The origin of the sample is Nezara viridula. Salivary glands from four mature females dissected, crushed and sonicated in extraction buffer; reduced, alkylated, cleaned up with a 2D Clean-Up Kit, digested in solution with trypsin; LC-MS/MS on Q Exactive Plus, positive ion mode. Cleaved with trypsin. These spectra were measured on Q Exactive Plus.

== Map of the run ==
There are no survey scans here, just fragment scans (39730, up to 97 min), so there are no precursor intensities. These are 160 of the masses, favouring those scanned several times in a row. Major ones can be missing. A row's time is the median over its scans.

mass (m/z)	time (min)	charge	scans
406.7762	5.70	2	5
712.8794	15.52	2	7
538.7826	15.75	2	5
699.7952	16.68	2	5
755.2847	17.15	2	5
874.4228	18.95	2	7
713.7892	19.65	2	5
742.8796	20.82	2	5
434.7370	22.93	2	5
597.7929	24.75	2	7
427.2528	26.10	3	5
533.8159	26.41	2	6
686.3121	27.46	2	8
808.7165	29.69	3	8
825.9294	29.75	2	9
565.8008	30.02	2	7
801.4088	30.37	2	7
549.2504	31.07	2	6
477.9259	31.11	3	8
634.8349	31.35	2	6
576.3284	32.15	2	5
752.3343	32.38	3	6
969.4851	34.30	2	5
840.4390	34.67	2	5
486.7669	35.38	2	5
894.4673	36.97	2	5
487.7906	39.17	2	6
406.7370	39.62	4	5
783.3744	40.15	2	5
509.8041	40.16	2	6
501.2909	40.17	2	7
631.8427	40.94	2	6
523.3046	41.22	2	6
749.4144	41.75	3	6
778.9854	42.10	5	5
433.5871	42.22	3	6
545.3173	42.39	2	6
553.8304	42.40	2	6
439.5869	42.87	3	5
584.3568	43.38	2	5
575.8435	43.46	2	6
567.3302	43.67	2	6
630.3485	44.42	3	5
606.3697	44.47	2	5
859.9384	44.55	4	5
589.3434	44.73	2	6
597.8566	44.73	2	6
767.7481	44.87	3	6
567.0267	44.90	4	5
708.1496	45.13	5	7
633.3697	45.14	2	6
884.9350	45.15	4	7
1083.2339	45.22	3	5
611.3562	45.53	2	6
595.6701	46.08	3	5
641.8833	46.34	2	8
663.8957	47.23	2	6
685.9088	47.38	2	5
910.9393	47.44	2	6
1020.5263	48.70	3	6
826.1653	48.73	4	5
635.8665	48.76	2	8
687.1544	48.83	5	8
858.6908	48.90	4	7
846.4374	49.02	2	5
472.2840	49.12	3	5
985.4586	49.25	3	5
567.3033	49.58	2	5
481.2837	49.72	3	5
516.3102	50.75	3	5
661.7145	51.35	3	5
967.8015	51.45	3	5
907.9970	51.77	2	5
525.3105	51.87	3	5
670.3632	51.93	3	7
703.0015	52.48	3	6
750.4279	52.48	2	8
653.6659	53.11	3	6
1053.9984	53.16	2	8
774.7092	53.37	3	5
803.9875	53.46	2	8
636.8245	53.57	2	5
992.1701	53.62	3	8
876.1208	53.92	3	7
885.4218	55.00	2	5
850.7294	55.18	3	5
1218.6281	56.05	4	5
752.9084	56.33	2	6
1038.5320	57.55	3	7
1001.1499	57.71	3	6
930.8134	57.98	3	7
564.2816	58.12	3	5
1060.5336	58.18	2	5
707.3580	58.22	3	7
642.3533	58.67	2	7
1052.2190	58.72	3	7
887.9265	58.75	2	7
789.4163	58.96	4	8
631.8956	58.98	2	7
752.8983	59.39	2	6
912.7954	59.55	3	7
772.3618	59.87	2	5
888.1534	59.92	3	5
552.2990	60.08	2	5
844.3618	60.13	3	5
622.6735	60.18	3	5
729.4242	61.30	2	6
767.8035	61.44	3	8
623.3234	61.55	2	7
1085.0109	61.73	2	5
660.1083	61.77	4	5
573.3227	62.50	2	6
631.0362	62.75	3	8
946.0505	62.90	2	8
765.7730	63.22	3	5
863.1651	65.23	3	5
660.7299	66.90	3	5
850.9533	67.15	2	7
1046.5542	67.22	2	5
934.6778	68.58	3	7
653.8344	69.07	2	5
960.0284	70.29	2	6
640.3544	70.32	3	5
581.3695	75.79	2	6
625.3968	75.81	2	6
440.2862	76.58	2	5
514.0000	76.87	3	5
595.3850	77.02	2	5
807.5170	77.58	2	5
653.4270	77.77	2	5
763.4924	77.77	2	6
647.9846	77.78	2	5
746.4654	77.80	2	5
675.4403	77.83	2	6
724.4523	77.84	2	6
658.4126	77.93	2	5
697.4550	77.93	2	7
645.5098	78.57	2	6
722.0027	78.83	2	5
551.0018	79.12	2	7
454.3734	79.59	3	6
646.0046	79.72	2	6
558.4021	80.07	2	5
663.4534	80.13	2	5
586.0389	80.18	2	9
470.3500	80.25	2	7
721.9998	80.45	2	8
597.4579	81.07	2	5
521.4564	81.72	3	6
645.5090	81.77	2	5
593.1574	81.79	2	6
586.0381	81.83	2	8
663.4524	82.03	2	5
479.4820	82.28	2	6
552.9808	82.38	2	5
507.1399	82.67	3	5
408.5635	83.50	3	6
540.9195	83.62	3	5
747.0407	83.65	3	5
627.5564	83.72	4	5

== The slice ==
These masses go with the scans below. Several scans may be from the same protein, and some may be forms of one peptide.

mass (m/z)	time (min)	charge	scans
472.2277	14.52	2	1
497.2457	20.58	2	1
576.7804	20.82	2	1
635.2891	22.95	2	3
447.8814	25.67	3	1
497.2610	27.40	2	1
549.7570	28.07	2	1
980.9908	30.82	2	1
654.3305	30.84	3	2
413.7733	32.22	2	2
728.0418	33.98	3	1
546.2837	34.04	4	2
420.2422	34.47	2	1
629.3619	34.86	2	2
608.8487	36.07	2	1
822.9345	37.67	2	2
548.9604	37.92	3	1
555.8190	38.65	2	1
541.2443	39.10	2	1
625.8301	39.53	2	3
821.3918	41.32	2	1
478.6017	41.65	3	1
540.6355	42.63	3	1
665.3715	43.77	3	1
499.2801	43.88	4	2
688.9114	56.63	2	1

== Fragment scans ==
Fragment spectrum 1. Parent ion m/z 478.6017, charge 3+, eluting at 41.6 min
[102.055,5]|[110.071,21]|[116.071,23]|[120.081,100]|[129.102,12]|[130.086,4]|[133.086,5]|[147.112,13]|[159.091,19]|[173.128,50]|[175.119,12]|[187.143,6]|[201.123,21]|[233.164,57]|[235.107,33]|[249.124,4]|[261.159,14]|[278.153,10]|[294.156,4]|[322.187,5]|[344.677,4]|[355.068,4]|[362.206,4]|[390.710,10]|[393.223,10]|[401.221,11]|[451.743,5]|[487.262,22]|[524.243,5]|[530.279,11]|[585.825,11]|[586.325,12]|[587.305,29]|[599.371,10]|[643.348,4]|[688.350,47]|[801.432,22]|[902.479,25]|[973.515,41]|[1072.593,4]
Top candidate: LFTVATLTGHAFR (99%)
Source protein: Cytosol aminopeptidase domain-containing protein (NEZAVI_LOCUS5220, A0A9P0H4J2)
Marked peaks:
- 120.08: imm. F
- 233.16: a2
- 173.13: int TV-CO
- 688.35: y6
- 973.52: y9
- 587.31: y5
- 902.48: y8
- 487.26: y9²⁺
- 801.43: y7
- 201.12: int TV
- 110.07: imm. H
- 261.16: b2
- 175.12: y1
- 530.28: y4
- 401.22: y7²⁺
- 393.22: y3
- 322.19: y2
- 451.74: y8²⁺
- 344.68: y6²⁺
- 294.16: y5²⁺
- 1072.59: y10
- 362.21: b3
- 249.12: int FT

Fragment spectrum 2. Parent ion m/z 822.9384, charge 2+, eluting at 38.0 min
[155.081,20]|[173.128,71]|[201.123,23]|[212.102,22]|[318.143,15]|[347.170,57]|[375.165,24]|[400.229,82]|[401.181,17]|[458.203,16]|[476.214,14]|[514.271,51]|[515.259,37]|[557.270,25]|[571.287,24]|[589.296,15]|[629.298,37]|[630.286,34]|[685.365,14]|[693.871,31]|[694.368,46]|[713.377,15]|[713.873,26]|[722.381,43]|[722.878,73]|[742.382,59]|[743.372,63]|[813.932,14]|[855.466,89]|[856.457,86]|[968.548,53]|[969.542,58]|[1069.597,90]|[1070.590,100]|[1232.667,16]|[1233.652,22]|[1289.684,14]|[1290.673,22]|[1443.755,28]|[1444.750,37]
Top candidate: TVGPGYTIILDNGPAR selected as M+1 (90%)
Source protein: Cytosol aminopeptidase domain-containing protein (NEZAVI_LOCUS5220, A0A9P0H4J2)
Marked peaks:
- 1069.60: y10
- 855.47: y8
- 400.23: y4
- 722.88: y14²⁺ isotope
- 173.13: a2
- 742.38: y7
- 968.55: y9
- 514.27: y5
- 694.37: y13²⁺ isotope
- 722.38: y14²⁺
- 1444.75: y14 isotope
- 629.30: y6
- 693.87: y13²⁺
- 1443.76: y14
- 713.87: y14-NH3²⁺
- 557.27: b6-H2O
- 375.17: int GPGY
- 201.12: b2
- 212.10: int GPG
- 155.08: int GP
- 1232.67: y11
- 713.38: y14-H2O²⁺
- 318.14: int PGY
- 1289.68: y12
- 813.93: precursor-NH3²⁺

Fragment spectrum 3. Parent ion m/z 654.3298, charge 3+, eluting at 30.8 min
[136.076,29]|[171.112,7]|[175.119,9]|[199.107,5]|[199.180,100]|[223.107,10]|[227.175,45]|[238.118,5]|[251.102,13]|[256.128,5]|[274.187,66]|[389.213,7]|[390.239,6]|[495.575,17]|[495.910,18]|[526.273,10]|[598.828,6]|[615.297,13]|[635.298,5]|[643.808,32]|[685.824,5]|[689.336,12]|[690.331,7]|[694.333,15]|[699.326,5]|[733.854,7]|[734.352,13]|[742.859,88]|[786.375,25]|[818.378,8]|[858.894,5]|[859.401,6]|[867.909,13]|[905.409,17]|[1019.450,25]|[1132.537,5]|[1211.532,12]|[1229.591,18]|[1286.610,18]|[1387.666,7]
Top candidate: LIYSPTGPINSEYHDVR (99%)
Source protein: Cytosol aminopeptidase domain-containing protein (NEZAVI_LOCUS5220, A0A9P0H4J2)
Marked peaks:
- 199.18: a2
- 742.86: y13²⁺
- 274.19: y2
- 227.18: b2
- 643.81: y11²⁺
- 136.08: imm. Y
- 1019.45: y8
- 786.38: y14²⁺
- 1229.59: y10
- 1286.61: y11
- 905.41: y7
- 694.33: y12²⁺
- 867.91: y15²⁺
- 251.10: int YS
- 734.35: y13-NH3²⁺
- 615.30: y10²⁺
- 689.34: y5
- 223.11: int YS-CO
- 526.27: y4
- 175.12: y1
- 818.38: y6
- 389.21: y3
- 1387.67: y12
- 733.85: y13-H2O²⁺
- 171.11: int PT-CO
- 390.24: b3
- 859.40: y15-NH3²⁺
- 635.30: y11-NH3²⁺
- 1132.54: y9
- 199.11: int PT
- 238.12: int PTG-H2O
- 685.82: y12-NH3²⁺
- 858.89: y15-H2O²⁺
- 256.13: int PTG

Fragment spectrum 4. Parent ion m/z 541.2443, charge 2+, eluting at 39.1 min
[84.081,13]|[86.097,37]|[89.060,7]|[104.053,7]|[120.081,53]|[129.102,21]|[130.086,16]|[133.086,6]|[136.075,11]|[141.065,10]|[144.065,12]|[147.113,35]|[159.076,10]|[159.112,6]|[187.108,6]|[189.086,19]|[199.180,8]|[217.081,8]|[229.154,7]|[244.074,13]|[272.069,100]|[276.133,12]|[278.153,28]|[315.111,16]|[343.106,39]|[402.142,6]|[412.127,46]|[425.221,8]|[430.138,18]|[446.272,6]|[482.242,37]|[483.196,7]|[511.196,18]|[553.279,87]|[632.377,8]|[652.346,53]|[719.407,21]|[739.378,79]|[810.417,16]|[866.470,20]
Top candidate: C(pyrocam)GAASVAGFMK (70%); alternatively anything else (30%)
Source protein: Cytosol aminopeptidase domain-containing protein (NEZAVI_LOCUS5220, A0A9P0H4J2), if the peptide is right
Marked peaks:
- 272.07: b3
- 553.28: y5
- 739.38: y7
- 120.08: imm. F
- 652.35: y6
- 412.13: b5-H2O
- 343.11: b4
- 482.24: y4
- 147.11: y1
- 278.15: y2
- 129.10: y1-H2O
- 511.20: b6-H2O
- 430.14: b5
- 130.09: y1-NH3
- 810.42: y8
- 315.11: a4
- 84.08: imm. K-NH3
- 244.07: a3
- 276.13: int AGF
- 159.08: int AS
- 141.07: int AS-H2O
- 425.22: y3
- 104.05: imm. M
- 159.11: int SV-CO
- 402.14: a5
- 187.11: int SV

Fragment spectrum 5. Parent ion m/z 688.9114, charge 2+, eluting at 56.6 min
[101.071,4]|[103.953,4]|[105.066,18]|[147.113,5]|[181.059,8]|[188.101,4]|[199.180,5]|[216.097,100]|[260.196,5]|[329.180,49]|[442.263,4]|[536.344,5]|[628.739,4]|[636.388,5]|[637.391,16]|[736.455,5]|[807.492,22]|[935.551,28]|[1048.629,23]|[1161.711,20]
Top candidate: SQLLQAVTYLLK (99%)
Source protein: mRNA-decapping enzyme C-terminal domain-containing protein (NEZAVI_LOCUS14401, A0A9P0HQT8)
Marked peaks:
- 216.10: b2
- 329.18: b3
- 935.55: y8
- 1048.63: y9
- 807.49: y7
- 1161.71: y10
- 637.39: y5
- 736.46: y6
- 536.34: y4
- 147.11: y1
- 636.39: y11-H2O²⁺
- 260.20: y2
- 442.26: b4
- 188.10: a2
- 101.07: imm. Q

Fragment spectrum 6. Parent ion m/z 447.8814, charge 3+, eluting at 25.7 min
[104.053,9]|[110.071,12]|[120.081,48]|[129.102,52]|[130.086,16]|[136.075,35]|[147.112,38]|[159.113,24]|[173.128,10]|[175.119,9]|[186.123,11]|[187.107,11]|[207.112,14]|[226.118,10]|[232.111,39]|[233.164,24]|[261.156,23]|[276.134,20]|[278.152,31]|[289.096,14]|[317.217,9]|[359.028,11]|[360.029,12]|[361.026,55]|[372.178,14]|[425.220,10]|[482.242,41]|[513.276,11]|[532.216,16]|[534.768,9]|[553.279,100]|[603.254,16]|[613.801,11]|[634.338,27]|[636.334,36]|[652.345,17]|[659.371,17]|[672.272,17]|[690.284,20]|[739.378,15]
Top candidate: DKC(cam)GAASVAGFMK (99%)
Source protein: Cytosol aminopeptidase domain-containing protein (NEZAVI_LOCUS5220, A0A9P0H4J2)
Marked peaks:
- 553.28: y5
- 129.10: y1-H2O
- 120.08: imm. F
- 482.24: y4
- 147.11: y1
- 278.15: y2
- 159.11: int SV-CO
- 690.28: b7
- 276.13: int AGF
- 652.35: y6
- 672.27: b7-H2O
- 532.22: b5
- 130.09: y1-NH3
- 603.25: b6
- 739.38: y7
- 289.10: int C(cam)GA
- 613.80: y12²⁺
- 187.11: int SV
- 425.22: y3
- 226.12: b2-H2O
- 104.05: imm. M

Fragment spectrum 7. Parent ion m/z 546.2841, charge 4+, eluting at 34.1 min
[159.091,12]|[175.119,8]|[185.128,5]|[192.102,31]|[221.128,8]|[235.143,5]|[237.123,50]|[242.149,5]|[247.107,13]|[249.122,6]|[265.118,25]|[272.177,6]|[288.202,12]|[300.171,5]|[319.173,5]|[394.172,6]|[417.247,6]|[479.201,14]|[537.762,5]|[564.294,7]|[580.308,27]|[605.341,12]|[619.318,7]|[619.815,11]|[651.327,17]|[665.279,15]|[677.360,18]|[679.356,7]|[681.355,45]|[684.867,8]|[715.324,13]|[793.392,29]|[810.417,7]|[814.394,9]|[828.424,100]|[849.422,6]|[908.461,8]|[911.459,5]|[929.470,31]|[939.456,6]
Top candidate: GKVEGEDVLQAEHLPFAQSK (90%)
Source protein: Cytosol aminopeptidase domain-containing protein (NEZAVI_LOCUS5220, A0A9P0H4J2)
Marked peaks:
- 793.39: b15-NH3²⁺
- 580.31: y5
- 677.36: y6
- 715.32: b7
- 619.82: y11-NH3²⁺
- 814.39: b8
- 684.87: y12²⁺
- 564.29: y10²⁺
Further peaks fit a co-eluting peptide: YTFTYELR, charge 2, m/z 546.77; its peaks: y1 175.12, b2 265.12, y2 288.20, y3 417.25, y5 681.36, y6 828.42, y7 929.47

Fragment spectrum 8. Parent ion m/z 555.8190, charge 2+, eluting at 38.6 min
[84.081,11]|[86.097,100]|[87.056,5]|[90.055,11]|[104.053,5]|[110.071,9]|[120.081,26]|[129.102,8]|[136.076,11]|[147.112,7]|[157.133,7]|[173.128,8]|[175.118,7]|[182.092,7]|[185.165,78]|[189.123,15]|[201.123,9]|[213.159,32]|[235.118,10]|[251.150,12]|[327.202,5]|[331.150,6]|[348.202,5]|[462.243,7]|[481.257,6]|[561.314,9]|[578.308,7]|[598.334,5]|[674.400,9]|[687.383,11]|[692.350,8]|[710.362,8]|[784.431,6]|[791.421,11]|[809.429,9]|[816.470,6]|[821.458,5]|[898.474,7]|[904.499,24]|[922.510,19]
Top candidate: LVNPHLFTVA (99%)
Source protein: Cytosol aminopeptidase domain-containing protein (NEZAVI_LOCUS5220, A0A9P0H4J2)
Marked peaks:
- 86.10: imm. L/I
- 185.17: a2
- 213.16: b2
- 120.08: imm. F
- 904.50: b8-H2O
- 922.51: b8
- 189.12: y2
- 251.15: int HL
- 687.38: y6
- 90.06: y1
- 235.12: int PH
- 110.07: imm. H
- 561.31: b5
- 674.40: b6
- 201.12: int TV
- 173.13: int TV-CO
- 462.24: int NPHL
- 898.47: y8
- 784.43: y7
- 348.20: int PHL
- 821.46: b7
- 87.06: imm. N
- 327.20: b3

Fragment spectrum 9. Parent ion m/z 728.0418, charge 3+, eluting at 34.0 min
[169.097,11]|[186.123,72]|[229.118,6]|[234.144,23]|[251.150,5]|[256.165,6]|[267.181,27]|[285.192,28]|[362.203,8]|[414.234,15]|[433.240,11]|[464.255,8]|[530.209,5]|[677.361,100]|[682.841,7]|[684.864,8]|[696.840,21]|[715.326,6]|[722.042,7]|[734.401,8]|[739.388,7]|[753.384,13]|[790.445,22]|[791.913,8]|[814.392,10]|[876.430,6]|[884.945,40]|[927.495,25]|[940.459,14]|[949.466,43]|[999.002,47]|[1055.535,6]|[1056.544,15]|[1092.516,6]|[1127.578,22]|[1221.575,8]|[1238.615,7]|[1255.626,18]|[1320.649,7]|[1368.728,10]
The same neutral mass as scan 7, at another charge and at about the same time. The peaks in common include that scan's b7, b8, y6 and y12²⁺.
Top candidate: GKVEGEDVLQAEHLPFAQSK (99%)
Source protein: Cytosol aminopeptidase domain-containing protein (NEZAVI_LOCUS5220, A0A9P0H4J2)
Marked peaks:
- 677.36: y6
- 186.12: b2
- 999.00: y18²⁺
- 949.47: y17²⁺
- 884.95: y16²⁺
- 285.19: b3
- 267.18: b3-H2O
- 234.14: y2
- 790.45: y7
- 1127.58: y10
- 696.84: b13²⁺
- 414.23: b4
- 1056.54: y9
- 940.46: y17-H2O²⁺
- 753.38: b14²⁺
- 169.10: b2-NH3
- 433.24: y4
- 1368.73: y12
- 814.39: b8
- 734.40: y13²⁺
- 791.91: y14²⁺
- 362.20: y3
- 464.26: y8²⁺
- 684.86: y12²⁺
- 722.04: precursor-H2O³⁺
- 1238.62: y11-NH3
- 876.43: y16-NH3²⁺
- 1055.54: b10
- 715.33: b7
- 229.12: int VE
- 251.15: int HL

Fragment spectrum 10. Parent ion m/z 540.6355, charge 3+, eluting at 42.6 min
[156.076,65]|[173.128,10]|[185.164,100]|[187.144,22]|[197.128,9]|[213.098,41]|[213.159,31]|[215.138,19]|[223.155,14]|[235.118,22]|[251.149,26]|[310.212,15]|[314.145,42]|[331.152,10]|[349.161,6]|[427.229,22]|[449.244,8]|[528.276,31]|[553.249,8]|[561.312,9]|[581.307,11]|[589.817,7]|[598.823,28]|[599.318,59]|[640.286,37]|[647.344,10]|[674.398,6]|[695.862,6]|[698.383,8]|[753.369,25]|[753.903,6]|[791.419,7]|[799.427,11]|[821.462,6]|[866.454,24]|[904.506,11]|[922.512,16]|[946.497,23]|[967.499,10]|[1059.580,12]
Compared with scan 8, the neutral mass is about 509.26 Da heavier. Shared peaks include that scan's b2, b5, b6, b7 and b8. Moved by the same mass: that scan's y1 to 599.32 (y6 here), y2 to 698.38 (y7 here).
Top candidate: LVNPHLFTVATLTGH (99%)
Source protein: Cytosol aminopeptidase domain-containing protein (NEZAVI_LOCUS5220, A0A9P0H4J2)
Marked peaks:
- 185.16: a2
- 156.08: y1
- 599.32: y6
- 314.15: y3
- 213.10: y2
- 528.28: y5
- 213.16: b2
- 598.82: y11²⁺
- 251.15: int HL
- 946.50: y9
- 187.14: int TL-CO
- 235.12: int PH
- 427.23: y4
- 215.14: int TL
- 922.51: b8
- 223.16: int HL-CO
- 1059.58: y10
- 799.43: y8
- 581.31: y6-H2O
- 904.51: b8-H2O
- 647.34: y12²⁺
- 197.13: int TL-H2O
- 561.31: b5
- 698.38: y7
- 589.82: y11-H2O²⁺
- 753.90: y14²⁺
- 349.16: int NPH
- 674.40: b6
- 695.86: y13-NH3²⁺
- 821.46: b7

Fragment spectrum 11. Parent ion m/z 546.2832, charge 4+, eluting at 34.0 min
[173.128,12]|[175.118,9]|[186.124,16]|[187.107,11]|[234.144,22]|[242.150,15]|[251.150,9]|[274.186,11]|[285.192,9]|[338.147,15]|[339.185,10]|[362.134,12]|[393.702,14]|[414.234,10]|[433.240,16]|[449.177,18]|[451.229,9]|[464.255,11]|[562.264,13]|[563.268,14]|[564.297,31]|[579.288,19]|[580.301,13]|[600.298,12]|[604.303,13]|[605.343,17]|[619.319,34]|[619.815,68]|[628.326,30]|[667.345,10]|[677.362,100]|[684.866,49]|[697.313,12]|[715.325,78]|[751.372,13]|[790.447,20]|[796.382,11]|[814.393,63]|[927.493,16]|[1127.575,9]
Same neutral mass as scan 9, in a different charge state and at about the same time. Recurring here: scan 9's b8, y2, y4, y6, y7, y8²⁺, y10 and y12²⁺.
Top candidate: GKVEGEDVLQAEHLPFAQSK (99%)
Source protein: Cytosol aminopeptidase domain-containing protein (NEZAVI_LOCUS5220, A0A9P0H4J2)
Marked peaks:
- 677.36: y6
- 715.33: b7
- 619.82: y11-NH3²⁺
- 814.39: b8
- 684.87: y12²⁺
- 619.32: y11-H2O²⁺
- 564.30: y10²⁺
- 628.33: y11²⁺
- 234.14: y2
- 790.45: y7
- 433.24: y4
- 186.12: b2
- 338.15: int AEH
- 242.15: int LQ
- 600.30: b6
- 697.31: b7-H2O
- 796.38: b8-H2O
- 464.26: y8²⁺
- 339.19: y6²⁺
- 414.23: b4
- 251.15: int HL
- 451.23: int AEHL
- 285.19: b3
- 1127.58: y10

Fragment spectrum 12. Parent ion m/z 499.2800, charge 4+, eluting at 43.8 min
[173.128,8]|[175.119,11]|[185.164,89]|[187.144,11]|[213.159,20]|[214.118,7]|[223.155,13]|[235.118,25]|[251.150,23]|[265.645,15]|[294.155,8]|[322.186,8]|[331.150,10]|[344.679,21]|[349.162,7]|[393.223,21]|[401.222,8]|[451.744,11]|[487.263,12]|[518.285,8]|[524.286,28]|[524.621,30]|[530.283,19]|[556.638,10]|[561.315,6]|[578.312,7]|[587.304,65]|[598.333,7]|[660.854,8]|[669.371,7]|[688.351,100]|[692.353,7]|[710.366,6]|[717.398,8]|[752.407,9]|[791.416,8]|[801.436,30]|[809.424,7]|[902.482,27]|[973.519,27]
Against scan 10, the neutral mass is about 374.21 Da heavier. Recurring here: that scan's b2 and b5. Shifted by that mass: that scan's y1 to 530.28 (y4 here), y2 to 587.30 (y5 here), y3 to 688.35 (y6 here), y4 to 801.44 (y7 here), y5 to 902.48 (y8 here).
Top candidate: LVNPHLFTVATLTGHAFR (99%)
Source protein: Cytosol aminopeptidase domain-containing protein (NEZAVI_LOCUS5220, A0A9P0H4J2)
Marked peaks:
- 688.35: y6
- 185.16: a2
- 587.30: y5
- 524.62: y14³⁺ isotope
- 801.44: y7
- 524.29: y14³⁺
- 902.48: y8
- 973.52: y9
- 235.12: int PH
- 251.15: int HL
- 393.22: y3
- 344.68: y6²⁺
- 213.16: b2
- 530.28: y4
- 265.65: y4²⁺
- 223.16: int HL-CO
- 487.26: y9²⁺
- 451.74: y8²⁺
- 175.12: y1
- 556.64: y15³⁺
- 660.85: y12²⁺
- 294.16: y5²⁺
- 322.19: y2
- 401.22: y7²⁺
- 717.40: y13²⁺
- 349.16: int NPH
- 578.31: y11-H2O²⁺
- 214.12: int VN
- 561.32: b5

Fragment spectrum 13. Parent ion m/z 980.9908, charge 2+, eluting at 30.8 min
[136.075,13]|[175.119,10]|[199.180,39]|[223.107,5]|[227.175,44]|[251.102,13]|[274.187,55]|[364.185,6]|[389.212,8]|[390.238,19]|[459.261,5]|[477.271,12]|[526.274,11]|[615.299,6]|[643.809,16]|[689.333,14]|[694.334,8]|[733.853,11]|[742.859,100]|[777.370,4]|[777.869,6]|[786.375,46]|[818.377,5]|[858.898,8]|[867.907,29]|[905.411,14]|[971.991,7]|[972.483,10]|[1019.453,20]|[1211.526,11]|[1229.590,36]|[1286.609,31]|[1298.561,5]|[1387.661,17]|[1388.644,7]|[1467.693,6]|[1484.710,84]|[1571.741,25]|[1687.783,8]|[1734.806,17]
The same neutral mass as scan 3, in a different charge state and at about the same time. Recurring here: that scan's y10²⁺, y11, y11²⁺, y12, y12²⁺, y13²⁺, y14²⁺ and y15²⁺.
Top candidate: LIYSPTGPINSEYHDVR (99%)
Source protein: Cytosol aminopeptidase domain-containing protein (NEZAVI_LOCUS5220, A0A9P0H4J2)
Marked peaks:
- 742.86: y13²⁺
- 1484.71: y13
- 274.19: y2
- 786.38: y14²⁺
- 227.18: b2
- 199.18: a2
- 1229.59: y10
- 1286.61: y11
- 867.91: y15²⁺
- 1571.74: y14
- 1019.45: y8
- 390.24: b3
- 1387.66: y12
- 1734.81: y15
- 643.81: y11²⁺
- 689.33: y5
- 905.41: y7
- 136.08: imm. Y
- 251.10: int YS
- 477.27: b4
- 733.85: y13-H2O²⁺
- 526.27: y4
- 972.48: precursor-NH3²⁺
- 175.12: y1
- 858.90: y15-H2O²⁺
- 694.33: y12²⁺
- 1687.78: b15
- 389.21: y3
- 971.99: precursor-H2O²⁺
- 615.30: y10²⁺
- 777.87: y14-H2O²⁺ isotope
- 1467.69: y13-NH3
- 364.19: int IYS
- 818.38: y6
- 459.26: b4-H2O
- 223.11: int YS-CO
- 777.37: y14-H2O²⁺

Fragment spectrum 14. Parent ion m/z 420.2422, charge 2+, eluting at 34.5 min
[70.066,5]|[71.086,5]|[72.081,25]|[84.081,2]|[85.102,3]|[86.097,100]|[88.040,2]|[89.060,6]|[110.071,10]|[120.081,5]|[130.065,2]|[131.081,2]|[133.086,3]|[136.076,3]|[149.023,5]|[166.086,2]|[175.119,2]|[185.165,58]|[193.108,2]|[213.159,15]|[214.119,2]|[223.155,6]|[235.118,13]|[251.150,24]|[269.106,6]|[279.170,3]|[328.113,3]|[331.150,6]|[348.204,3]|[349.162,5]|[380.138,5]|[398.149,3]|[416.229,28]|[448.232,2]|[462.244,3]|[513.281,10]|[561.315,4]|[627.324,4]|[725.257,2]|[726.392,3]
Against scan 8, this peptide measures about 271.15 Da lighter. Recurring here: scan 8's b2 and b5. Moved by the same mass: that scan's y6 to 416.23 (y3 here), y7 to 513.28 (y4 here), y8 to 627.32 (y5 here).
Top candidate: LVNPHLF (99%)
Source protein: Cytosol aminopeptidase domain-containing protein (NEZAVI_LOCUS5220, A0A9P0H4J2)
Marked peaks:
- 86.10: imm. L/I
- 185.17: a2
- 416.23: y3
- 72.08: imm. V
- 251.15: int HL
- 213.16: b2
- 235.12: int PH
- 110.07: imm. H
- 513.28: y4
- 223.16: int HL-CO
- 349.16: int NPH
- 120.08: imm. F
- 70.07: imm. P
- 561.32: b5
- 627.32: y5
- 726.39: y6
- 462.24: int NPHL
- 348.20: int PHL
- 279.17: y2
- 448.23: int VNPH
- 214.12: int VN
- 166.09: y1

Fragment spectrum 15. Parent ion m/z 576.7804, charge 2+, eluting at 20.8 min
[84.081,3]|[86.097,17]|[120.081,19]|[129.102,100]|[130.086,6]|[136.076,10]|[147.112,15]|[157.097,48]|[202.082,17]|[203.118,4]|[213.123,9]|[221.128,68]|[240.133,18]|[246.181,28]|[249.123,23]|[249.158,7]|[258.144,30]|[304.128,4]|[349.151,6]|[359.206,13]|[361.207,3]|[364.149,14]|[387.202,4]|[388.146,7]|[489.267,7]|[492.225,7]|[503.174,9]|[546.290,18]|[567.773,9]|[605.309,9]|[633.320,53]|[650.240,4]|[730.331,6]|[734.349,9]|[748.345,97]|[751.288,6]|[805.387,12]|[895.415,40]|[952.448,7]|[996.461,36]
Top candidate: GVTFDSGGADVK (99%)
Source protein: Cytosol aminopeptidase domain-containing protein (NEZAVI_LOCUS5220, A0A9P0H4J2)
Marked peaks:
- 129.10: a2
- 748.35: y8
- 221.13: int TF-CO
- 633.32: y7
- 157.10: b2
- 895.42: y9
- 996.46: y10
- 258.14: b3
- 246.18: y2
- 249.12: int TF
- 120.08: imm. F
- 240.13: b3-H2O
- 546.29: y6
- 147.11: y1
- 364.15: int TFD
- 567.77: precursor-H2O²⁺
- 489.27: y5
- 730.33: y8-H2O
- 130.09: y1-NH3
- 387.20: b4-H2O
- 361.21: y3
- 84.08: imm. K-NH3
Further peaks fit a co-eluting peptide: SNFAEIC(cam)QGK, charge 2, m/z 577.27; its peaks: b2 202.08, b3 349.15, y4 492.23, y5 605.31, y6 734.35, y7 805.39, y8 952.45

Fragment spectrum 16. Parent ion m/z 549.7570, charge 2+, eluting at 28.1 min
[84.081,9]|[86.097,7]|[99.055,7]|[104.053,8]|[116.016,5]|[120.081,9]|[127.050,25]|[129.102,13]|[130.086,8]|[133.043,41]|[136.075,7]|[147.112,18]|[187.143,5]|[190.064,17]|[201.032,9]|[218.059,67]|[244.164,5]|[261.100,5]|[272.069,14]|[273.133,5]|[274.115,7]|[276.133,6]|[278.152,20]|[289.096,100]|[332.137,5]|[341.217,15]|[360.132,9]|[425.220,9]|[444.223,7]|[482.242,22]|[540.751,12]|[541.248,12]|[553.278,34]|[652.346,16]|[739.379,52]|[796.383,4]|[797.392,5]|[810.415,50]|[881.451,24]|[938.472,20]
Against scan 6, the neutral mass is about 243.12 Da lighter. The peaks in common include that scan's y1, y2, y3, y4, y5, y6 and y7. Shifted by that mass: that scan's b5 to 289.10 (b3 here), b6 to 360.13 (b4 here).
Top candidate: C(cam)GAASVAGFMK (99%)
Source protein: Cytosol aminopeptidase domain-containing protein (NEZAVI_LOCUS5220, A0A9P0H4J2)
Marked peaks:
- 289.10: b3
- 218.06: b2
- 739.38: y7
- 810.42: y8
- 133.04: a1
- 553.28: y5
- 881.45: y9
- 482.24: y4
- 938.47: y10
- 278.15: y2
- 147.11: y1
- 190.06: a2
- 652.35: y6
- 129.10: y1-H2O
- 541.25: precursor-H2O²⁺ isotope
- 540.75: precursor-H2O²⁺
- 120.08: imm. F
- 84.08: imm. K-NH3
- 425.22: y3
- 360.13: b4
- 130.09: y1-NH3
- 104.05: imm. M
- 276.13: int AGF
- 261.10: a3
- 332.14: a4

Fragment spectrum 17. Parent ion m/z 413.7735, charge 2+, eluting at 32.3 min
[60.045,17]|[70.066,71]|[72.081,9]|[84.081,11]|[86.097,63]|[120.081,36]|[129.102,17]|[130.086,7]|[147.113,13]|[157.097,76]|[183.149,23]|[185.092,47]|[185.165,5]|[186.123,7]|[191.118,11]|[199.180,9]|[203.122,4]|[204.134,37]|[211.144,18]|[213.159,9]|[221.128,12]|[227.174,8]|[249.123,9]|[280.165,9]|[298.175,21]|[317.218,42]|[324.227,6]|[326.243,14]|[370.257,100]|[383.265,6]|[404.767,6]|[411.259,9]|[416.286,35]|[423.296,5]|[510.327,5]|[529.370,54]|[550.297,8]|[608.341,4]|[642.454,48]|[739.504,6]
Top candidate: SPLLVLGK (99%)
Source protein: Cytosol aminopeptidase domain-containing protein (NEZAVI_LOCUS5220, A0A9P0H4J2)
Marked peaks:
- 370.26: y7²⁺
- 157.10: a2
- 70.07: imm. P
- 86.10: imm. L/I
- 529.37: y5
- 642.45: y6
- 185.09: b2
- 317.22: y3
- 204.13: y2
- 416.29: y4
- 183.15: int PL-CO
- 298.18: b3
- 211.14: int PL
- 129.10: y1-H2O
- 60.05: a1
- 326.24: int LLV
- 147.11: y1
- 84.08: imm. K-NH3
- 411.26: b4
- 213.16: int LV
- 72.08: imm. V
- 280.17: b3-H2O
- 199.18: int LL-CO
- 227.17: int LL
- 130.09: y1-NH3
- 186.12: y2-H2O
- 324.23: int PLL
- 404.77: precursor-H2O²⁺
- 383.27: a4
- 739.50: y7
- 185.17: int LV-CO
- 423.30: int PLLV
- 510.33: b5

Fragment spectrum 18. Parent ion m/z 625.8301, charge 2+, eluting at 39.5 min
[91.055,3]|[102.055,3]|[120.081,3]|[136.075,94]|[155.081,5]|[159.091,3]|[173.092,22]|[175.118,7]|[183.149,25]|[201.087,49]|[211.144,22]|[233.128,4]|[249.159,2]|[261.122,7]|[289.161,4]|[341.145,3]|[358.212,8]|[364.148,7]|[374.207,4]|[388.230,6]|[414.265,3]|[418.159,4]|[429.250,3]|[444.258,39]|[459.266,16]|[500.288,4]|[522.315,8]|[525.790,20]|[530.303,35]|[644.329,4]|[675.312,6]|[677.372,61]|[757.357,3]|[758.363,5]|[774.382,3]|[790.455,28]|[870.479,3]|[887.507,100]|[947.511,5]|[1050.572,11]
Top candidate: AEYPLFAAVNR (99%)
Source protein: Cytosol aminopeptidase domain-containing protein (NEZAVI_LOCUS5220, A0A9P0H4J2)
Marked peaks:
- 887.51: y8
- 136.08: imm. Y
- 677.37: y6
- 201.09: b2
- 444.26: y8²⁺
- 530.30: y5
- 790.46: y7
- 183.15: int PL-CO
- 211.14: int PL
- 173.09: a2
- 525.79: y9²⁺
- 459.27: y4
- 1050.57: y9
- 358.21: int PLF
- 364.15: b3
- 175.12: y1
- 261.12: int YP
- 388.23: y3
- 233.13: int YP-CO
- 289.16: y2
- 500.29: int PLFAA
- 374.21: int YPL
- 774.38: b7-H2O
- 429.25: int PLFA
- 102.06: imm. E
- 120.08: imm. F
- 870.48: y8-NH3

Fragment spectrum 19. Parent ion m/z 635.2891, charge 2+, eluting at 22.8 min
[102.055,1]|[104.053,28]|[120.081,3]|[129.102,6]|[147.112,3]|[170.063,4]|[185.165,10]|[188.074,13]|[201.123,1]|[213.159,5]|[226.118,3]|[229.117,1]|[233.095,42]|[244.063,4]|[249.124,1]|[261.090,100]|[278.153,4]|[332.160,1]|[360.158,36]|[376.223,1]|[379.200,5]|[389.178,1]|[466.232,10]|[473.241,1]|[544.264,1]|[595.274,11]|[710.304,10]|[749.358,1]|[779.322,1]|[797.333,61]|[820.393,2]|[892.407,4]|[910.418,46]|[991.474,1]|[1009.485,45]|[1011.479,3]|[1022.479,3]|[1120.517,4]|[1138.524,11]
Top candidate: MEVISDESTMK (99%)
Source protein: Cytosol aminopeptidase domain-containing protein (NEZAVI_LOCUS5220, A0A9P0H4J2)
Marked peaks:
- 261.09: b2
- 797.33: y7
- 910.42: y8
- 1009.49: y9
- 233.10: a2
- 360.16: b3
- 104.05: imm. M
- 595.27: y5
- 1138.52: y10
- 185.17: int VI-CO
- 710.30: y6
- 466.23: y4
- 129.10: y1-H2O
- 379.20: y3
- 213.16: int VI
- 892.41: y8-H2O
- 278.15: y2
- 1120.52: y10-H2O
- 147.11: y1
- 201.12: int IS
- 991.47: y9-H2O
- 473.24: b4
- 779.32: y7-H2O
- 102.06: imm. E
- 229.12: int EV
- 332.16: a3

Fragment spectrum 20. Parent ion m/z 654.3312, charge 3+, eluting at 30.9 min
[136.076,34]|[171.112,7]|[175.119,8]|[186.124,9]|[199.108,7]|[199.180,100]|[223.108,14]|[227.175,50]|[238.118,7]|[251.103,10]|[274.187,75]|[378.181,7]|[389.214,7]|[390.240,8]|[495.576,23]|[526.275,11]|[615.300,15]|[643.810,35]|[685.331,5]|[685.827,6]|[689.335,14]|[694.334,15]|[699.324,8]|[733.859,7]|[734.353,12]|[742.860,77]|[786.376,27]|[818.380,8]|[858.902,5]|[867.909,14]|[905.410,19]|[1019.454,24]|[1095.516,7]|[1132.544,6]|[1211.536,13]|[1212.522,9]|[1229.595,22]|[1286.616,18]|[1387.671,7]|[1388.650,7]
The same precursor as scan 3 and at about the same time. Shared peaks include scan 3's y10²⁺, y11, y11²⁺, y12, y12²⁺, y13²⁺, y14²⁺ and y15²⁺.
Top candidate: LIYSPTGPINSEYHDVR (99%)
Source protein: Cytosol aminopeptidase domain-containing protein (NEZAVI_LOCUS5220, A0A9P0H4J2)
Marked peaks:
- 199.18: a2
- 742.86: y13²⁺
- 274.19: y2
- 227.18: b2
- 643.81: y11²⁺
- 136.08: imm. Y
- 786.38: y14²⁺
- 1019.45: y8
- 1229.60: y10
- 905.41: y7
- 1286.62: y11
- 615.30: y10²⁺
- 694.33: y12²⁺
- 689.34: y5
- 223.11: int YS-CO
- 867.91: y15²⁺
- 734.35: y13-NH3²⁺
- 526.28: y4
- 251.10: int YS
- 175.12: y1
- 390.24: b3
- 818.38: y6
- 171.11: int PT-CO
- 199.11: int PT
- 389.21: y3
- 1387.67: y12
- 733.86: y13-H2O²⁺
- 1132.54: y9
- 685.83: y12-NH3²⁺
- 685.33: y12-H2O²⁺
- 858.90: y15-H2O²⁺

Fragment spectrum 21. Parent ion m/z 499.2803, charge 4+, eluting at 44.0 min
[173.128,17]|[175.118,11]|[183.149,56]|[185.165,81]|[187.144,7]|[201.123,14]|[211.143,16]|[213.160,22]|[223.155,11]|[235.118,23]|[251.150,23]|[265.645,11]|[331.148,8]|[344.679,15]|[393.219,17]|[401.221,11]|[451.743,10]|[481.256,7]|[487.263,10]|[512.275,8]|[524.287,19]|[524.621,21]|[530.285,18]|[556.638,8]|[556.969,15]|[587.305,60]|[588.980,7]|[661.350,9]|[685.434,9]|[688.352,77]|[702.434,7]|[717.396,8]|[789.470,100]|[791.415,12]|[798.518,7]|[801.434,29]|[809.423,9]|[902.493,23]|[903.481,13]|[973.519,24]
Same precursor as scan 12 and at about the same time. Recurring here: scan 12's y7, y7²⁺, y8²⁺, y9, y9²⁺, y13²⁺, y14³⁺ and y15³⁺.
Top candidate: LVNPHLFTVATLTGHAFR (99%)
Source protein: Cytosol aminopeptidase domain-containing protein (NEZAVI_LOCUS5220, A0A9P0H4J2)
Marked peaks:
- 185.17: a2
- 688.35: y6
- 587.31: y5
- 801.43: y7
- 973.52: y9
- 235.12: int PH
- 251.15: int HL
- 213.16: b2
- 524.62: y14³⁺ isotope
- 524.29: y14³⁺
- 530.29: y4
- 173.13: int TV-CO
- 344.68: y6²⁺
- 556.97: y15³⁺ isotope
- 201.12: int TV
- 401.22: y7²⁺
- 265.65: y4²⁺
- 223.16: int HL-CO
- 175.12: y1
- 487.26: y9²⁺
- 451.74: y8²⁺
- 556.64: y15³⁺
- 717.40: y13²⁺
- 512.28: y4-H2O

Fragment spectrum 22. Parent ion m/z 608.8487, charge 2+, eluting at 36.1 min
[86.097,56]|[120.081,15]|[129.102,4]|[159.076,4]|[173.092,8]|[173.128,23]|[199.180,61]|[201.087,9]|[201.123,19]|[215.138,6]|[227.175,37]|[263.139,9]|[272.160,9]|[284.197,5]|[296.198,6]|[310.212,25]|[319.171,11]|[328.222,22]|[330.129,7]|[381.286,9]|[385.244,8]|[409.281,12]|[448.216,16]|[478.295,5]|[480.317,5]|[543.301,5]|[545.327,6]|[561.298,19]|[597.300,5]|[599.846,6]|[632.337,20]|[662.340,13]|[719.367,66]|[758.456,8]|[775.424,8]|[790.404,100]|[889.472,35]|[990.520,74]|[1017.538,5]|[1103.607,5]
Top candidate: LLTVASALESGR (99%)
Source protein: Cytosol aminopeptidase domain-containing protein (NEZAVI_LOCUS5220, A0A9P0H4J2)
Marked peaks:
- 790.40: y8
- 990.52: y10
- 719.37: y7
- 199.18: a2
- 86.10: imm. L/I
- 227.18: b2
- 889.47: y9
- 310.21: b3-H2O
- 173.13: int TV-CO
- 328.22: b3
- 632.34: y6
- 561.30: y5
- 201.12: int TV
- 448.22: y4
- 409.28: b4-H2O
- 319.17: y3
- 272.16: int TVA
- 385.24: int LTVA
- 215.14: int LT
- 599.85: precursor-H2O²⁺
- 543.30: y11-H2O²⁺
- 1103.61: y11
- 480.32: b5-H2O
- 159.08: int AS

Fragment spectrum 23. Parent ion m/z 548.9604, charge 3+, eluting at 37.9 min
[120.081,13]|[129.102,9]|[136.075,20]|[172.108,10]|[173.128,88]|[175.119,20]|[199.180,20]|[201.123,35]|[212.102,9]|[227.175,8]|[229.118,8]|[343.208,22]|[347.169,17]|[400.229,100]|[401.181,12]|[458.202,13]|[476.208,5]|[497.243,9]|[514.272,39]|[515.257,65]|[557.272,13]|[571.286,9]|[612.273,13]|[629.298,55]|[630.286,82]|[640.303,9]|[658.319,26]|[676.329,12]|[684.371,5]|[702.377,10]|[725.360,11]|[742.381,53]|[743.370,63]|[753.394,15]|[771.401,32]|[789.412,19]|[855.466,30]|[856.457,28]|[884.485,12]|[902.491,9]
Top candidate: TVGPGYTIILDN(deam)GPAR (50%); alternatively TVGPGYTIILDNGPAR selected as M+1 (45%)
Source protein: Cytosol aminopeptidase domain-containing protein (NEZAVI_LOCUS5220, A0A9P0H4J2)
Marked peaks for the leading candidate:
- 400.23: y4
- 173.13: a2
- 630.29: y6
- 515.26: y5
- 743.37: y7
- 201.12: b2
- 771.40: b8-H2O
- 856.46: y8
- 658.32: b7-H2O
- 343.21: y3
- 199.18: int II-CO
- 175.12: y1
- 136.08: imm. Y
- 789.41: b8
- 612.27: y6-H2O
- 557.27: b6-H2O
- 884.49: b9-H2O
- 676.33: b7
- 725.36: y7-H2O
- 172.11: y3²⁺
- 902.49: b9
- 212.10: int GPG
- 229.12: int LD
- 227.18: int II

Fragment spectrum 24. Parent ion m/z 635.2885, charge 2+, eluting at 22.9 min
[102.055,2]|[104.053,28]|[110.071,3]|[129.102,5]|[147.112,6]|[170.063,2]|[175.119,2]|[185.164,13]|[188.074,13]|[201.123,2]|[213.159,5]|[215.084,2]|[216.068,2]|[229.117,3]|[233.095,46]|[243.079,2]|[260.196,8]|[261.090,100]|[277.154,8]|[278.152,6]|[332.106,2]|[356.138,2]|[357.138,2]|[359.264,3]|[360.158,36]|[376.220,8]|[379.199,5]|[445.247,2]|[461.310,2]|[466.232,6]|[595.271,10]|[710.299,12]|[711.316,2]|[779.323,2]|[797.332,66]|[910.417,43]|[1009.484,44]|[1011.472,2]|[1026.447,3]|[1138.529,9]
Same precursor as scan 19 and at about the same time. The peaks in common include scan 19's y3, y4, y5, y6, y7, y8, y9 and y10.
Top candidate: MEVISDESTMK (99%)
Source protein: Cytosol aminopeptidase domain-containing protein (NEZAVI_LOCUS5220, A0A9P0H4J2)
Marked peaks:
- 261.09: b2
- 797.33: y7
- 233.10: a2
- 1009.48: y9
- 910.42: y8
- 360.16: b3
- 104.05: imm. M
- 185.16: int VI-CO
- 710.30: y6
- 595.27: y5
- 1138.53: y10
- 147.11: y1
- 466.23: y4
- 278.15: y2
- 379.20: y3
- 129.10: y1-H2O
- 213.16: int VI
- 229.12: int EV
- 102.06: imm. E
- 201.12: int IS
- 779.32: y7-H2O
- 243.08: b2-H2O
- 332.11: int SDE

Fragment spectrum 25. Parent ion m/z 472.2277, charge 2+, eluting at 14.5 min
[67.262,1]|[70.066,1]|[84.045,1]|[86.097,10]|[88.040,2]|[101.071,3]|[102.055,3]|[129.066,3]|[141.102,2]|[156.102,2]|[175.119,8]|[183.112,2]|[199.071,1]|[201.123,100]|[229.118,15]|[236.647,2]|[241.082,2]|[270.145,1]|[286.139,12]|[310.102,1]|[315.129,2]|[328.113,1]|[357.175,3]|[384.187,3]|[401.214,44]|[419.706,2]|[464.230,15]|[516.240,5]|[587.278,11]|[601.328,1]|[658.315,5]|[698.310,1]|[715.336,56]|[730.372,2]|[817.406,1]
Top candidate: DIGAADPER (99%)
Source protein: Cytosol aminopeptidase domain-containing protein (NEZAVI_LOCUS5220, A0A9P0H4J2)
Marked peaks:
- 201.12: a2
- 715.34: y7
- 401.21: y3
- 229.12: b2
- 286.14: b3
- 587.28: y5
- 86.10: imm. L/I
- 175.12: y1
- 658.32: y6
- 516.24: y4
- 384.19: y3-NH3
- 129.07: int GA
- 101.07: int GA-CO
- 357.18: b4
- 102.06: imm. E
- 88.04: a1
- 315.13: int GAAD
- 70.07: imm. P
- 698.31: y7-NH3
- 84.05: imm. E-H2O

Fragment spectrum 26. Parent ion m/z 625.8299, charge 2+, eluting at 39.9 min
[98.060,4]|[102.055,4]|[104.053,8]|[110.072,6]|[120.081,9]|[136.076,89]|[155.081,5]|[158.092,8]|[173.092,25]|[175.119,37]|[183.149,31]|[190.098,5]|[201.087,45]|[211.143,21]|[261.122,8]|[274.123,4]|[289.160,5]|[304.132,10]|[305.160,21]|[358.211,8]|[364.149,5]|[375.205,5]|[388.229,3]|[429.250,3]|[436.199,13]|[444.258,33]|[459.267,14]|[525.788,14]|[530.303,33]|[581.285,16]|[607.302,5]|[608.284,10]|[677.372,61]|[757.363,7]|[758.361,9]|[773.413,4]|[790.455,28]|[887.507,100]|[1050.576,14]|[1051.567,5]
The same precursor as scan 18 and at about the same time. The peaks in common include scan 18's y4, y5, y6, y7, y8, y8²⁺, y9 and y9²⁺.
Top candidate: AEYPLFAAVNR (99%)
Source protein: Cytosol aminopeptidase domain-containing protein (NEZAVI_LOCUS5220, A0A9P0H4J2)
Marked peaks:
- 887.51: y8
- 136.08: imm. Y
- 677.37: y6
- 201.09: b2
- 175.12: y1
- 530.30: y5
- 444.26: y8²⁺
- 183.15: int PL-CO
- 790.46: y7
- 173.09: a2
- 211.14: int PL
- 459.27: y4
- 1050.58: y9
- 525.79: y9²⁺
- 120.08: imm. F
- 158.09: y1-NH3
- 261.12: int YP
- 358.21: int PLF
- 364.15: b3
- 289.16: y2
- 102.06: imm. E
- 388.23: y3
- 429.25: int PLFA

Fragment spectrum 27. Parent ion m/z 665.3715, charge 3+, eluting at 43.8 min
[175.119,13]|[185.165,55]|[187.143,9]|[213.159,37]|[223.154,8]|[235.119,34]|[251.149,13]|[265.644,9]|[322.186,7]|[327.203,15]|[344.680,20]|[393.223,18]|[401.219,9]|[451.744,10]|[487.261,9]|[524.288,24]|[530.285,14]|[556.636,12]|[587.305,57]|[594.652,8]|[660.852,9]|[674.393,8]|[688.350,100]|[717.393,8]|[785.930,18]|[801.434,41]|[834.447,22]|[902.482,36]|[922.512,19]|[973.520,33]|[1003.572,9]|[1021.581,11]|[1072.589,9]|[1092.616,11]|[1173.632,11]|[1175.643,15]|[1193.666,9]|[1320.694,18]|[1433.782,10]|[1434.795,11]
The same neutral mass as scan 21, at another charge and at about the same time. Shared peaks include scan 21's y6²⁺, y7, y7²⁺, y8²⁺, y9, y9²⁺, y13²⁺ and y15³⁺.
Top candidate: LVNPHLFTVATLTGHAFR (99%)
Source protein: Cytosol aminopeptidase domain-containing protein (NEZAVI_LOCUS5220, A0A9P0H4J2)
Marked peaks:
- 688.35: y6
- 587.31: y5
- 185.17: a2
- 801.43: y7
- 213.16: b2
- 902.48: y8
- 235.12: int PH
- 973.52: y9
- 834.45: y15²⁺
- 344.68: y6²⁺
- 922.51: b8
- 393.22: y3
- 785.93: y14²⁺
- 1320.69: y12
- 327.20: b3
- 1175.64: b11-H2O
- 530.29: y4
- 175.12: y1
- 251.15: int HL
- 556.64: y15³⁺
- 1173.63: y11
- 1021.58: b9
- 1092.62: b10
- 1434.80: y13 isotope
- 451.74: y8²⁺
- 1433.78: y13
- 660.85: y12²⁺
- 401.22: y7²⁺
- 1072.59: y10
- 1193.67: b11
- 487.26: y9²⁺
- 265.64: y4²⁺
- 1003.57: b9-H2O
- 717.39: y13²⁺
- 594.65: y16³⁺
- 223.15: int HL-CO
- 674.39: b6
- 322.19: y2

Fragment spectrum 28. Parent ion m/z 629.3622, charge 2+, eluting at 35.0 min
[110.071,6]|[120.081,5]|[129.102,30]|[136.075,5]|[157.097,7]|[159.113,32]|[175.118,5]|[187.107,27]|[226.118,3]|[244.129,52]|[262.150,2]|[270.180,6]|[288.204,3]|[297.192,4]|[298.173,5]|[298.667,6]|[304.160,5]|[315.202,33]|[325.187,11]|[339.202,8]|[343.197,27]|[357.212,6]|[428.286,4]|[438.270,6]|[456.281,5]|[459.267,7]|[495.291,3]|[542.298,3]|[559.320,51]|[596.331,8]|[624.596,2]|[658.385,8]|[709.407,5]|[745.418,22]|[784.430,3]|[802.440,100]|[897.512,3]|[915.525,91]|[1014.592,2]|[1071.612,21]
Top candidate: SVGVLGSVPSISR (99%)
Source protein: Cytosol aminopeptidase domain-containing protein (NEZAVI_LOCUS5220, A0A9P0H4J2)
Marked peaks:
- 802.44: y8
- 915.53: y9
- 244.13: b3
- 559.32: y5
- 315.20: a4
- 159.11: a2
- 129.10: int VG-CO
- 187.11: b2
- 343.20: b4
- 745.42: y7
- 1071.61: y11
- 325.19: b4-H2O
- 658.39: y6
- 157.10: int VG
- 357.21: int VLGS
- 438.27: b5-H2O
- 270.18: int GVL
- 456.28: b5
- 175.12: y1
- 298.17: int PSI
- 428.29: a5
- 542.30: y5-NH3
- 495.29: b6-H2O
- 784.43: y8-H2O
- 226.12: b3-H2O
- 897.51: y9-H2O
- 1014.59: y10
- 262.15: y2

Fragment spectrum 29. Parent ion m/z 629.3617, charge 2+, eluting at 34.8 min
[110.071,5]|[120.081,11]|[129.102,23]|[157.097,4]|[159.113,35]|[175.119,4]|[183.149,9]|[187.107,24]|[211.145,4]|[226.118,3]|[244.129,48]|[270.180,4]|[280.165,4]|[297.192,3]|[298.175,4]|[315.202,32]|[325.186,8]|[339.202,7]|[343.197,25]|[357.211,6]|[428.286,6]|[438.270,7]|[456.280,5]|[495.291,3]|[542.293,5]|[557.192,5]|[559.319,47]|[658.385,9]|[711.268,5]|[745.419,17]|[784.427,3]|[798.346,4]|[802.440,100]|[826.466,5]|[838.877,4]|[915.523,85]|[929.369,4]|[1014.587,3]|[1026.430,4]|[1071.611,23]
The same precursor as scan 28 and at about the same time. The peaks in common include that scan's y1, y5, y6, y7, y8, y9, y10 and y11.
Top candidate: SVGVLGSVPSISR (99%)
Source protein: Cytosol aminopeptidase domain-containing protein (NEZAVI_LOCUS5220, A0A9P0H4J2)
Marked peaks:
- 802.44: y8
- 915.52: y9
- 244.13: b3
- 559.32: y5
- 159.11: a2
- 315.20: a4
- 343.20: b4
- 187.11: b2
- 129.10: int VG-CO
- 1071.61: y11
- 745.42: y7
- 658.39: y6
- 325.19: b4-H2O
- 438.27: b5-H2O
- 428.29: a5
- 357.21: int VLGS
- 456.28: b5
- 542.29: y5-NH3
- 270.18: int GVL
- 157.10: int VG
- 280.17: int PSI-H2O
- 298.18: int PSI
- 175.12: y1
- 1014.59: y10
- 495.29: b6-H2O
- 784.43: y8-H2O
- 226.12: b3-H2O

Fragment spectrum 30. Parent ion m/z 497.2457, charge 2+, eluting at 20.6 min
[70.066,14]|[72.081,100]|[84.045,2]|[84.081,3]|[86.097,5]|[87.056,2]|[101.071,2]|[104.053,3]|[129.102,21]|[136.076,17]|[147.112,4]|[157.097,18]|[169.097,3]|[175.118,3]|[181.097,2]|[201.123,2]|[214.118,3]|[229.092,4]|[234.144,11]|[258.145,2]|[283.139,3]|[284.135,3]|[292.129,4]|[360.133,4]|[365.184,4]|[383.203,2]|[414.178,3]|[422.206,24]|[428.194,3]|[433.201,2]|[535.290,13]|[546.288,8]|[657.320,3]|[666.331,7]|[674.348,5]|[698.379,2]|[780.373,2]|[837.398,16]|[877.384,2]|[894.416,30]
Top candidate: VGGNMIGMSK (99%)
Source protein: Cytosol aminopeptidase domain-containing protein (NEZAVI_LOCUS5220, A0A9P0H4J2)
Marked peaks:
- 72.08: imm. V
- 894.42: y9
- 422.21: y4
- 129.10: a2
- 157.10: b2
- 837.40: y8
- 535.29: y5
- 234.14: y2
- 666.33: y6
- 86.10: imm. L/I
- 365.18: y3
- 147.11: y1
- 229.09: int GGN
- 360.13: int GGNM
- 214.12: b3
- 104.05: imm. M
- 84.08: imm. K-NH3
- 780.37: y7
- 877.38: y9-NH3
- 87.06: imm. N

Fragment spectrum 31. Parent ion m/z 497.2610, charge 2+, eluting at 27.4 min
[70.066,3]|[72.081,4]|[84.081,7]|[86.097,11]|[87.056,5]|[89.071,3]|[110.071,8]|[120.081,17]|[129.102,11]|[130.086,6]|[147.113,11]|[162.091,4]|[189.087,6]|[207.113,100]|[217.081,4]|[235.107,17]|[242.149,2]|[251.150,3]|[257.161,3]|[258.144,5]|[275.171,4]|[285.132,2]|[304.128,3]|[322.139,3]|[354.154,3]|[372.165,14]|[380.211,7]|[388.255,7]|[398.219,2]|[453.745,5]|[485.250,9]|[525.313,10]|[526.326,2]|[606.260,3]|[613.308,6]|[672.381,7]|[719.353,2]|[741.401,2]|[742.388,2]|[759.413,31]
Top candidate: SFSFHLQK (99%)
Source protein: Cytosol aminopeptidase domain-containing protein (NEZAVI_LOCUS5220, A0A9P0H4J2)
Marked peaks:
- 207.11: a2
- 759.41: y6
- 235.11: b2
- 120.08: imm. F
- 372.17: int SFH
- 147.11: y1
- 86.10: imm. L/I
- 129.10: y1-H2O
- 525.31: y4
- 485.25: int SFHL
- 110.07: imm. H
- 84.08: imm. K-NH3
- 388.26: y3
- 672.38: y5
- 380.21: y6²⁺
- 130.09: y1-NH3
- 453.75: y7²⁺
- 258.14: y2-NH3
- 275.17: y2
- 304.13: b3-H2O
- 322.14: b3
- 251.15: int HL
- 354.15: int SFH-H2O
- 257.16: y2-H2O
- 606.26: b5
- 719.35: b6
- 242.15: int LQ
- 742.39: y6-NH3
- 398.22: int FHL
- 741.40: y6-H2O
- 285.13: int FH

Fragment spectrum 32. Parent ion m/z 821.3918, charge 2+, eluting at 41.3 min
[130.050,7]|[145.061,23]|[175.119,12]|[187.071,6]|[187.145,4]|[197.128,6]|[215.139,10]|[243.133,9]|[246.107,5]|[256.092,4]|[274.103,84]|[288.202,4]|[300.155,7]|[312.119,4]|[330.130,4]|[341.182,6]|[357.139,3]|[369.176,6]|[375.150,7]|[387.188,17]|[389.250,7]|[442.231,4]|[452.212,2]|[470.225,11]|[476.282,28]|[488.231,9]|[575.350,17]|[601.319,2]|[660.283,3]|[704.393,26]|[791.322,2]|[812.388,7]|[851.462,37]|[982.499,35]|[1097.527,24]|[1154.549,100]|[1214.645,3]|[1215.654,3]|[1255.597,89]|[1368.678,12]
Top candidate: SGELTGDMFEVSTIR (99%)
Source protein: Cytosol aminopeptidase domain-containing protein (NEZAVI_LOCUS5220, A0A9P0H4J2)
Marked peaks:
- 1154.55: y10
- 1255.60: y11
- 274.10: b3
- 851.46: y7
- 982.50: y8
- 476.28: y4
- 704.39: y6
- 1097.53: y9
- 145.06: b2
- 387.19: b4
- 575.35: y5
- 1368.68: y12
- 175.12: y1
- 470.23: b5-H2O
- 215.14: int LT
- 243.13: int EL
- 488.23: b5
- 389.25: y3
- 300.16: int GEL
- 812.39: precursor-H2O²⁺
- 197.13: int LT-H2O
- 187.07: int GE
- 369.18: b4-H2O
- 246.11: a3
- 256.09: b3-H2O
- 288.20: y2
- 187.15: int LT-CO
- 660.28: b7
- 791.32: b8

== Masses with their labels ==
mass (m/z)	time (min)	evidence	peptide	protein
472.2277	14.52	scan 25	DIGAADPER	Cytosol aminopeptidase domain-containing protein (A0A9P0H4J2)
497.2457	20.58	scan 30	VGGNMIGMSK	Cytosol aminopeptidase domain-containing protein (A0A9P0H4J2)
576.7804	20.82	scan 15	GVTFDSGGADVK	Cytosol aminopeptidase domain-containing protein (A0A9P0H4J2)
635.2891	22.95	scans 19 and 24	MEVISDESTMK	Cytosol aminopeptidase domain-containing protein (A0A9P0H4J2)
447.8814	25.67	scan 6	DKC(cam)GAASVAGFMK	Cytosol aminopeptidase domain-containing protein (A0A9P0H4J2)
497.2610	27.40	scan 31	SFSFHLQK	Cytosol aminopeptidase domain-containing protein (A0A9P0H4J2)
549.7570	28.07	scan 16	C(cam)GAASVAGFMK	Cytosol aminopeptidase domain-containing protein (A0A9P0H4J2)
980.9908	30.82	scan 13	LIYSPTGPINSEYHDVR	Cytosol aminopeptidase domain-containing protein (A0A9P0H4J2)
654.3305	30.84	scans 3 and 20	LIYSPTGPINSEYHDVR	Cytosol aminopeptidase domain-containing protein (A0A9P0H4J2)
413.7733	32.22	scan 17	SPLLVLGK	Cytosol aminopeptidase domain-containing protein (A0A9P0H4J2)
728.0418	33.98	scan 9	GKVEGEDVLQAEHLPFAQSK	Cytosol aminopeptidase domain-containing protein (A0A9P0H4J2)
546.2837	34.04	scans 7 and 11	GKVEGEDVLQAEHLPFAQSK	Cytosol aminopeptidase domain-containing protein (A0A9P0H4J2)
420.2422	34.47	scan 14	LVNPHLF	Cytosol aminopeptidase domain-containing protein (A0A9P0H4J2)
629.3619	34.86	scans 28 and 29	SVGVLGSVPSISR	Cytosol aminopeptidase domain-containing protein (A0A9P0H4J2)
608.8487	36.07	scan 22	LLTVASALESGR	Cytosol aminopeptidase domain-containing protein (A0A9P0H4J2)
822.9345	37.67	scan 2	TVGPGYTIILDNGPAR selected as M+1	Cytosol aminopeptidase domain-containing protein (A0A9P0H4J2)
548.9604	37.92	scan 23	TVGPGYTIILDN(deam)GPAR (uncertain)	Cytosol aminopeptidase domain-containing protein (A0A9P0H4J2)
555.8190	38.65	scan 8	LVNPHLFTVA	Cytosol aminopeptidase domain-containing protein (A0A9P0H4J2)
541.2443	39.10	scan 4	C(pyrocam)GAASVAGFMK (uncertain)	Cytosol aminopeptidase domain-containing protein (A0A9P0H4J2), if the peptide is right
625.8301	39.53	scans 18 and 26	AEYPLFAAVNR	Cytosol aminopeptidase domain-containing protein (A0A9P0H4J2)
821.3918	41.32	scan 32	SGELTGDMFEVSTIR	Cytosol aminopeptidase domain-containing protein (A0A9P0H4J2)
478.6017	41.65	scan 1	LFTVATLTGHAFR	Cytosol aminopeptidase domain-containing protein (A0A9P0H4J2)
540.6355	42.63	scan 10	LVNPHLFTVATLTGH	Cytosol aminopeptidase domain-containing protein (A0A9P0H4J2)
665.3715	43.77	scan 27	LVNPHLFTVATLTGHAFR	Cytosol aminopeptidase domain-containing protein (A0A9P0H4J2)
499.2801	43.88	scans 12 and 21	LVNPHLFTVATLTGHAFR	Cytosol aminopeptidase domain-containing protein (A0A9P0H4J2)
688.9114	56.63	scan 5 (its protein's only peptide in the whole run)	SQLLQAVTYLLK	mRNA-decapping enzyme C-terminal domain-containing protein (A0A9P0HQT8) (rests on one peptide)

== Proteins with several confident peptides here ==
- Scans 1, 2, 3, 6, 7, 8, 9, 10, 11, 12, 13, 14, 15, 16, 17, 18, 19, 20, 21, 22, 23, 24, 25, 26, 27, 28, 29, 30, 31 and 32: 20 peptides of Cytosol aminopeptidase domain-containing protein (NEZAVI_LOCUS5220, A0A9P0H4J2). These scans cover residues 68-84, 104-111, 149-173, 178-186, 208-229, 261-295, 303-336, 339-361 and 370-389 of its 455 residues. Scan 4 may belong here too.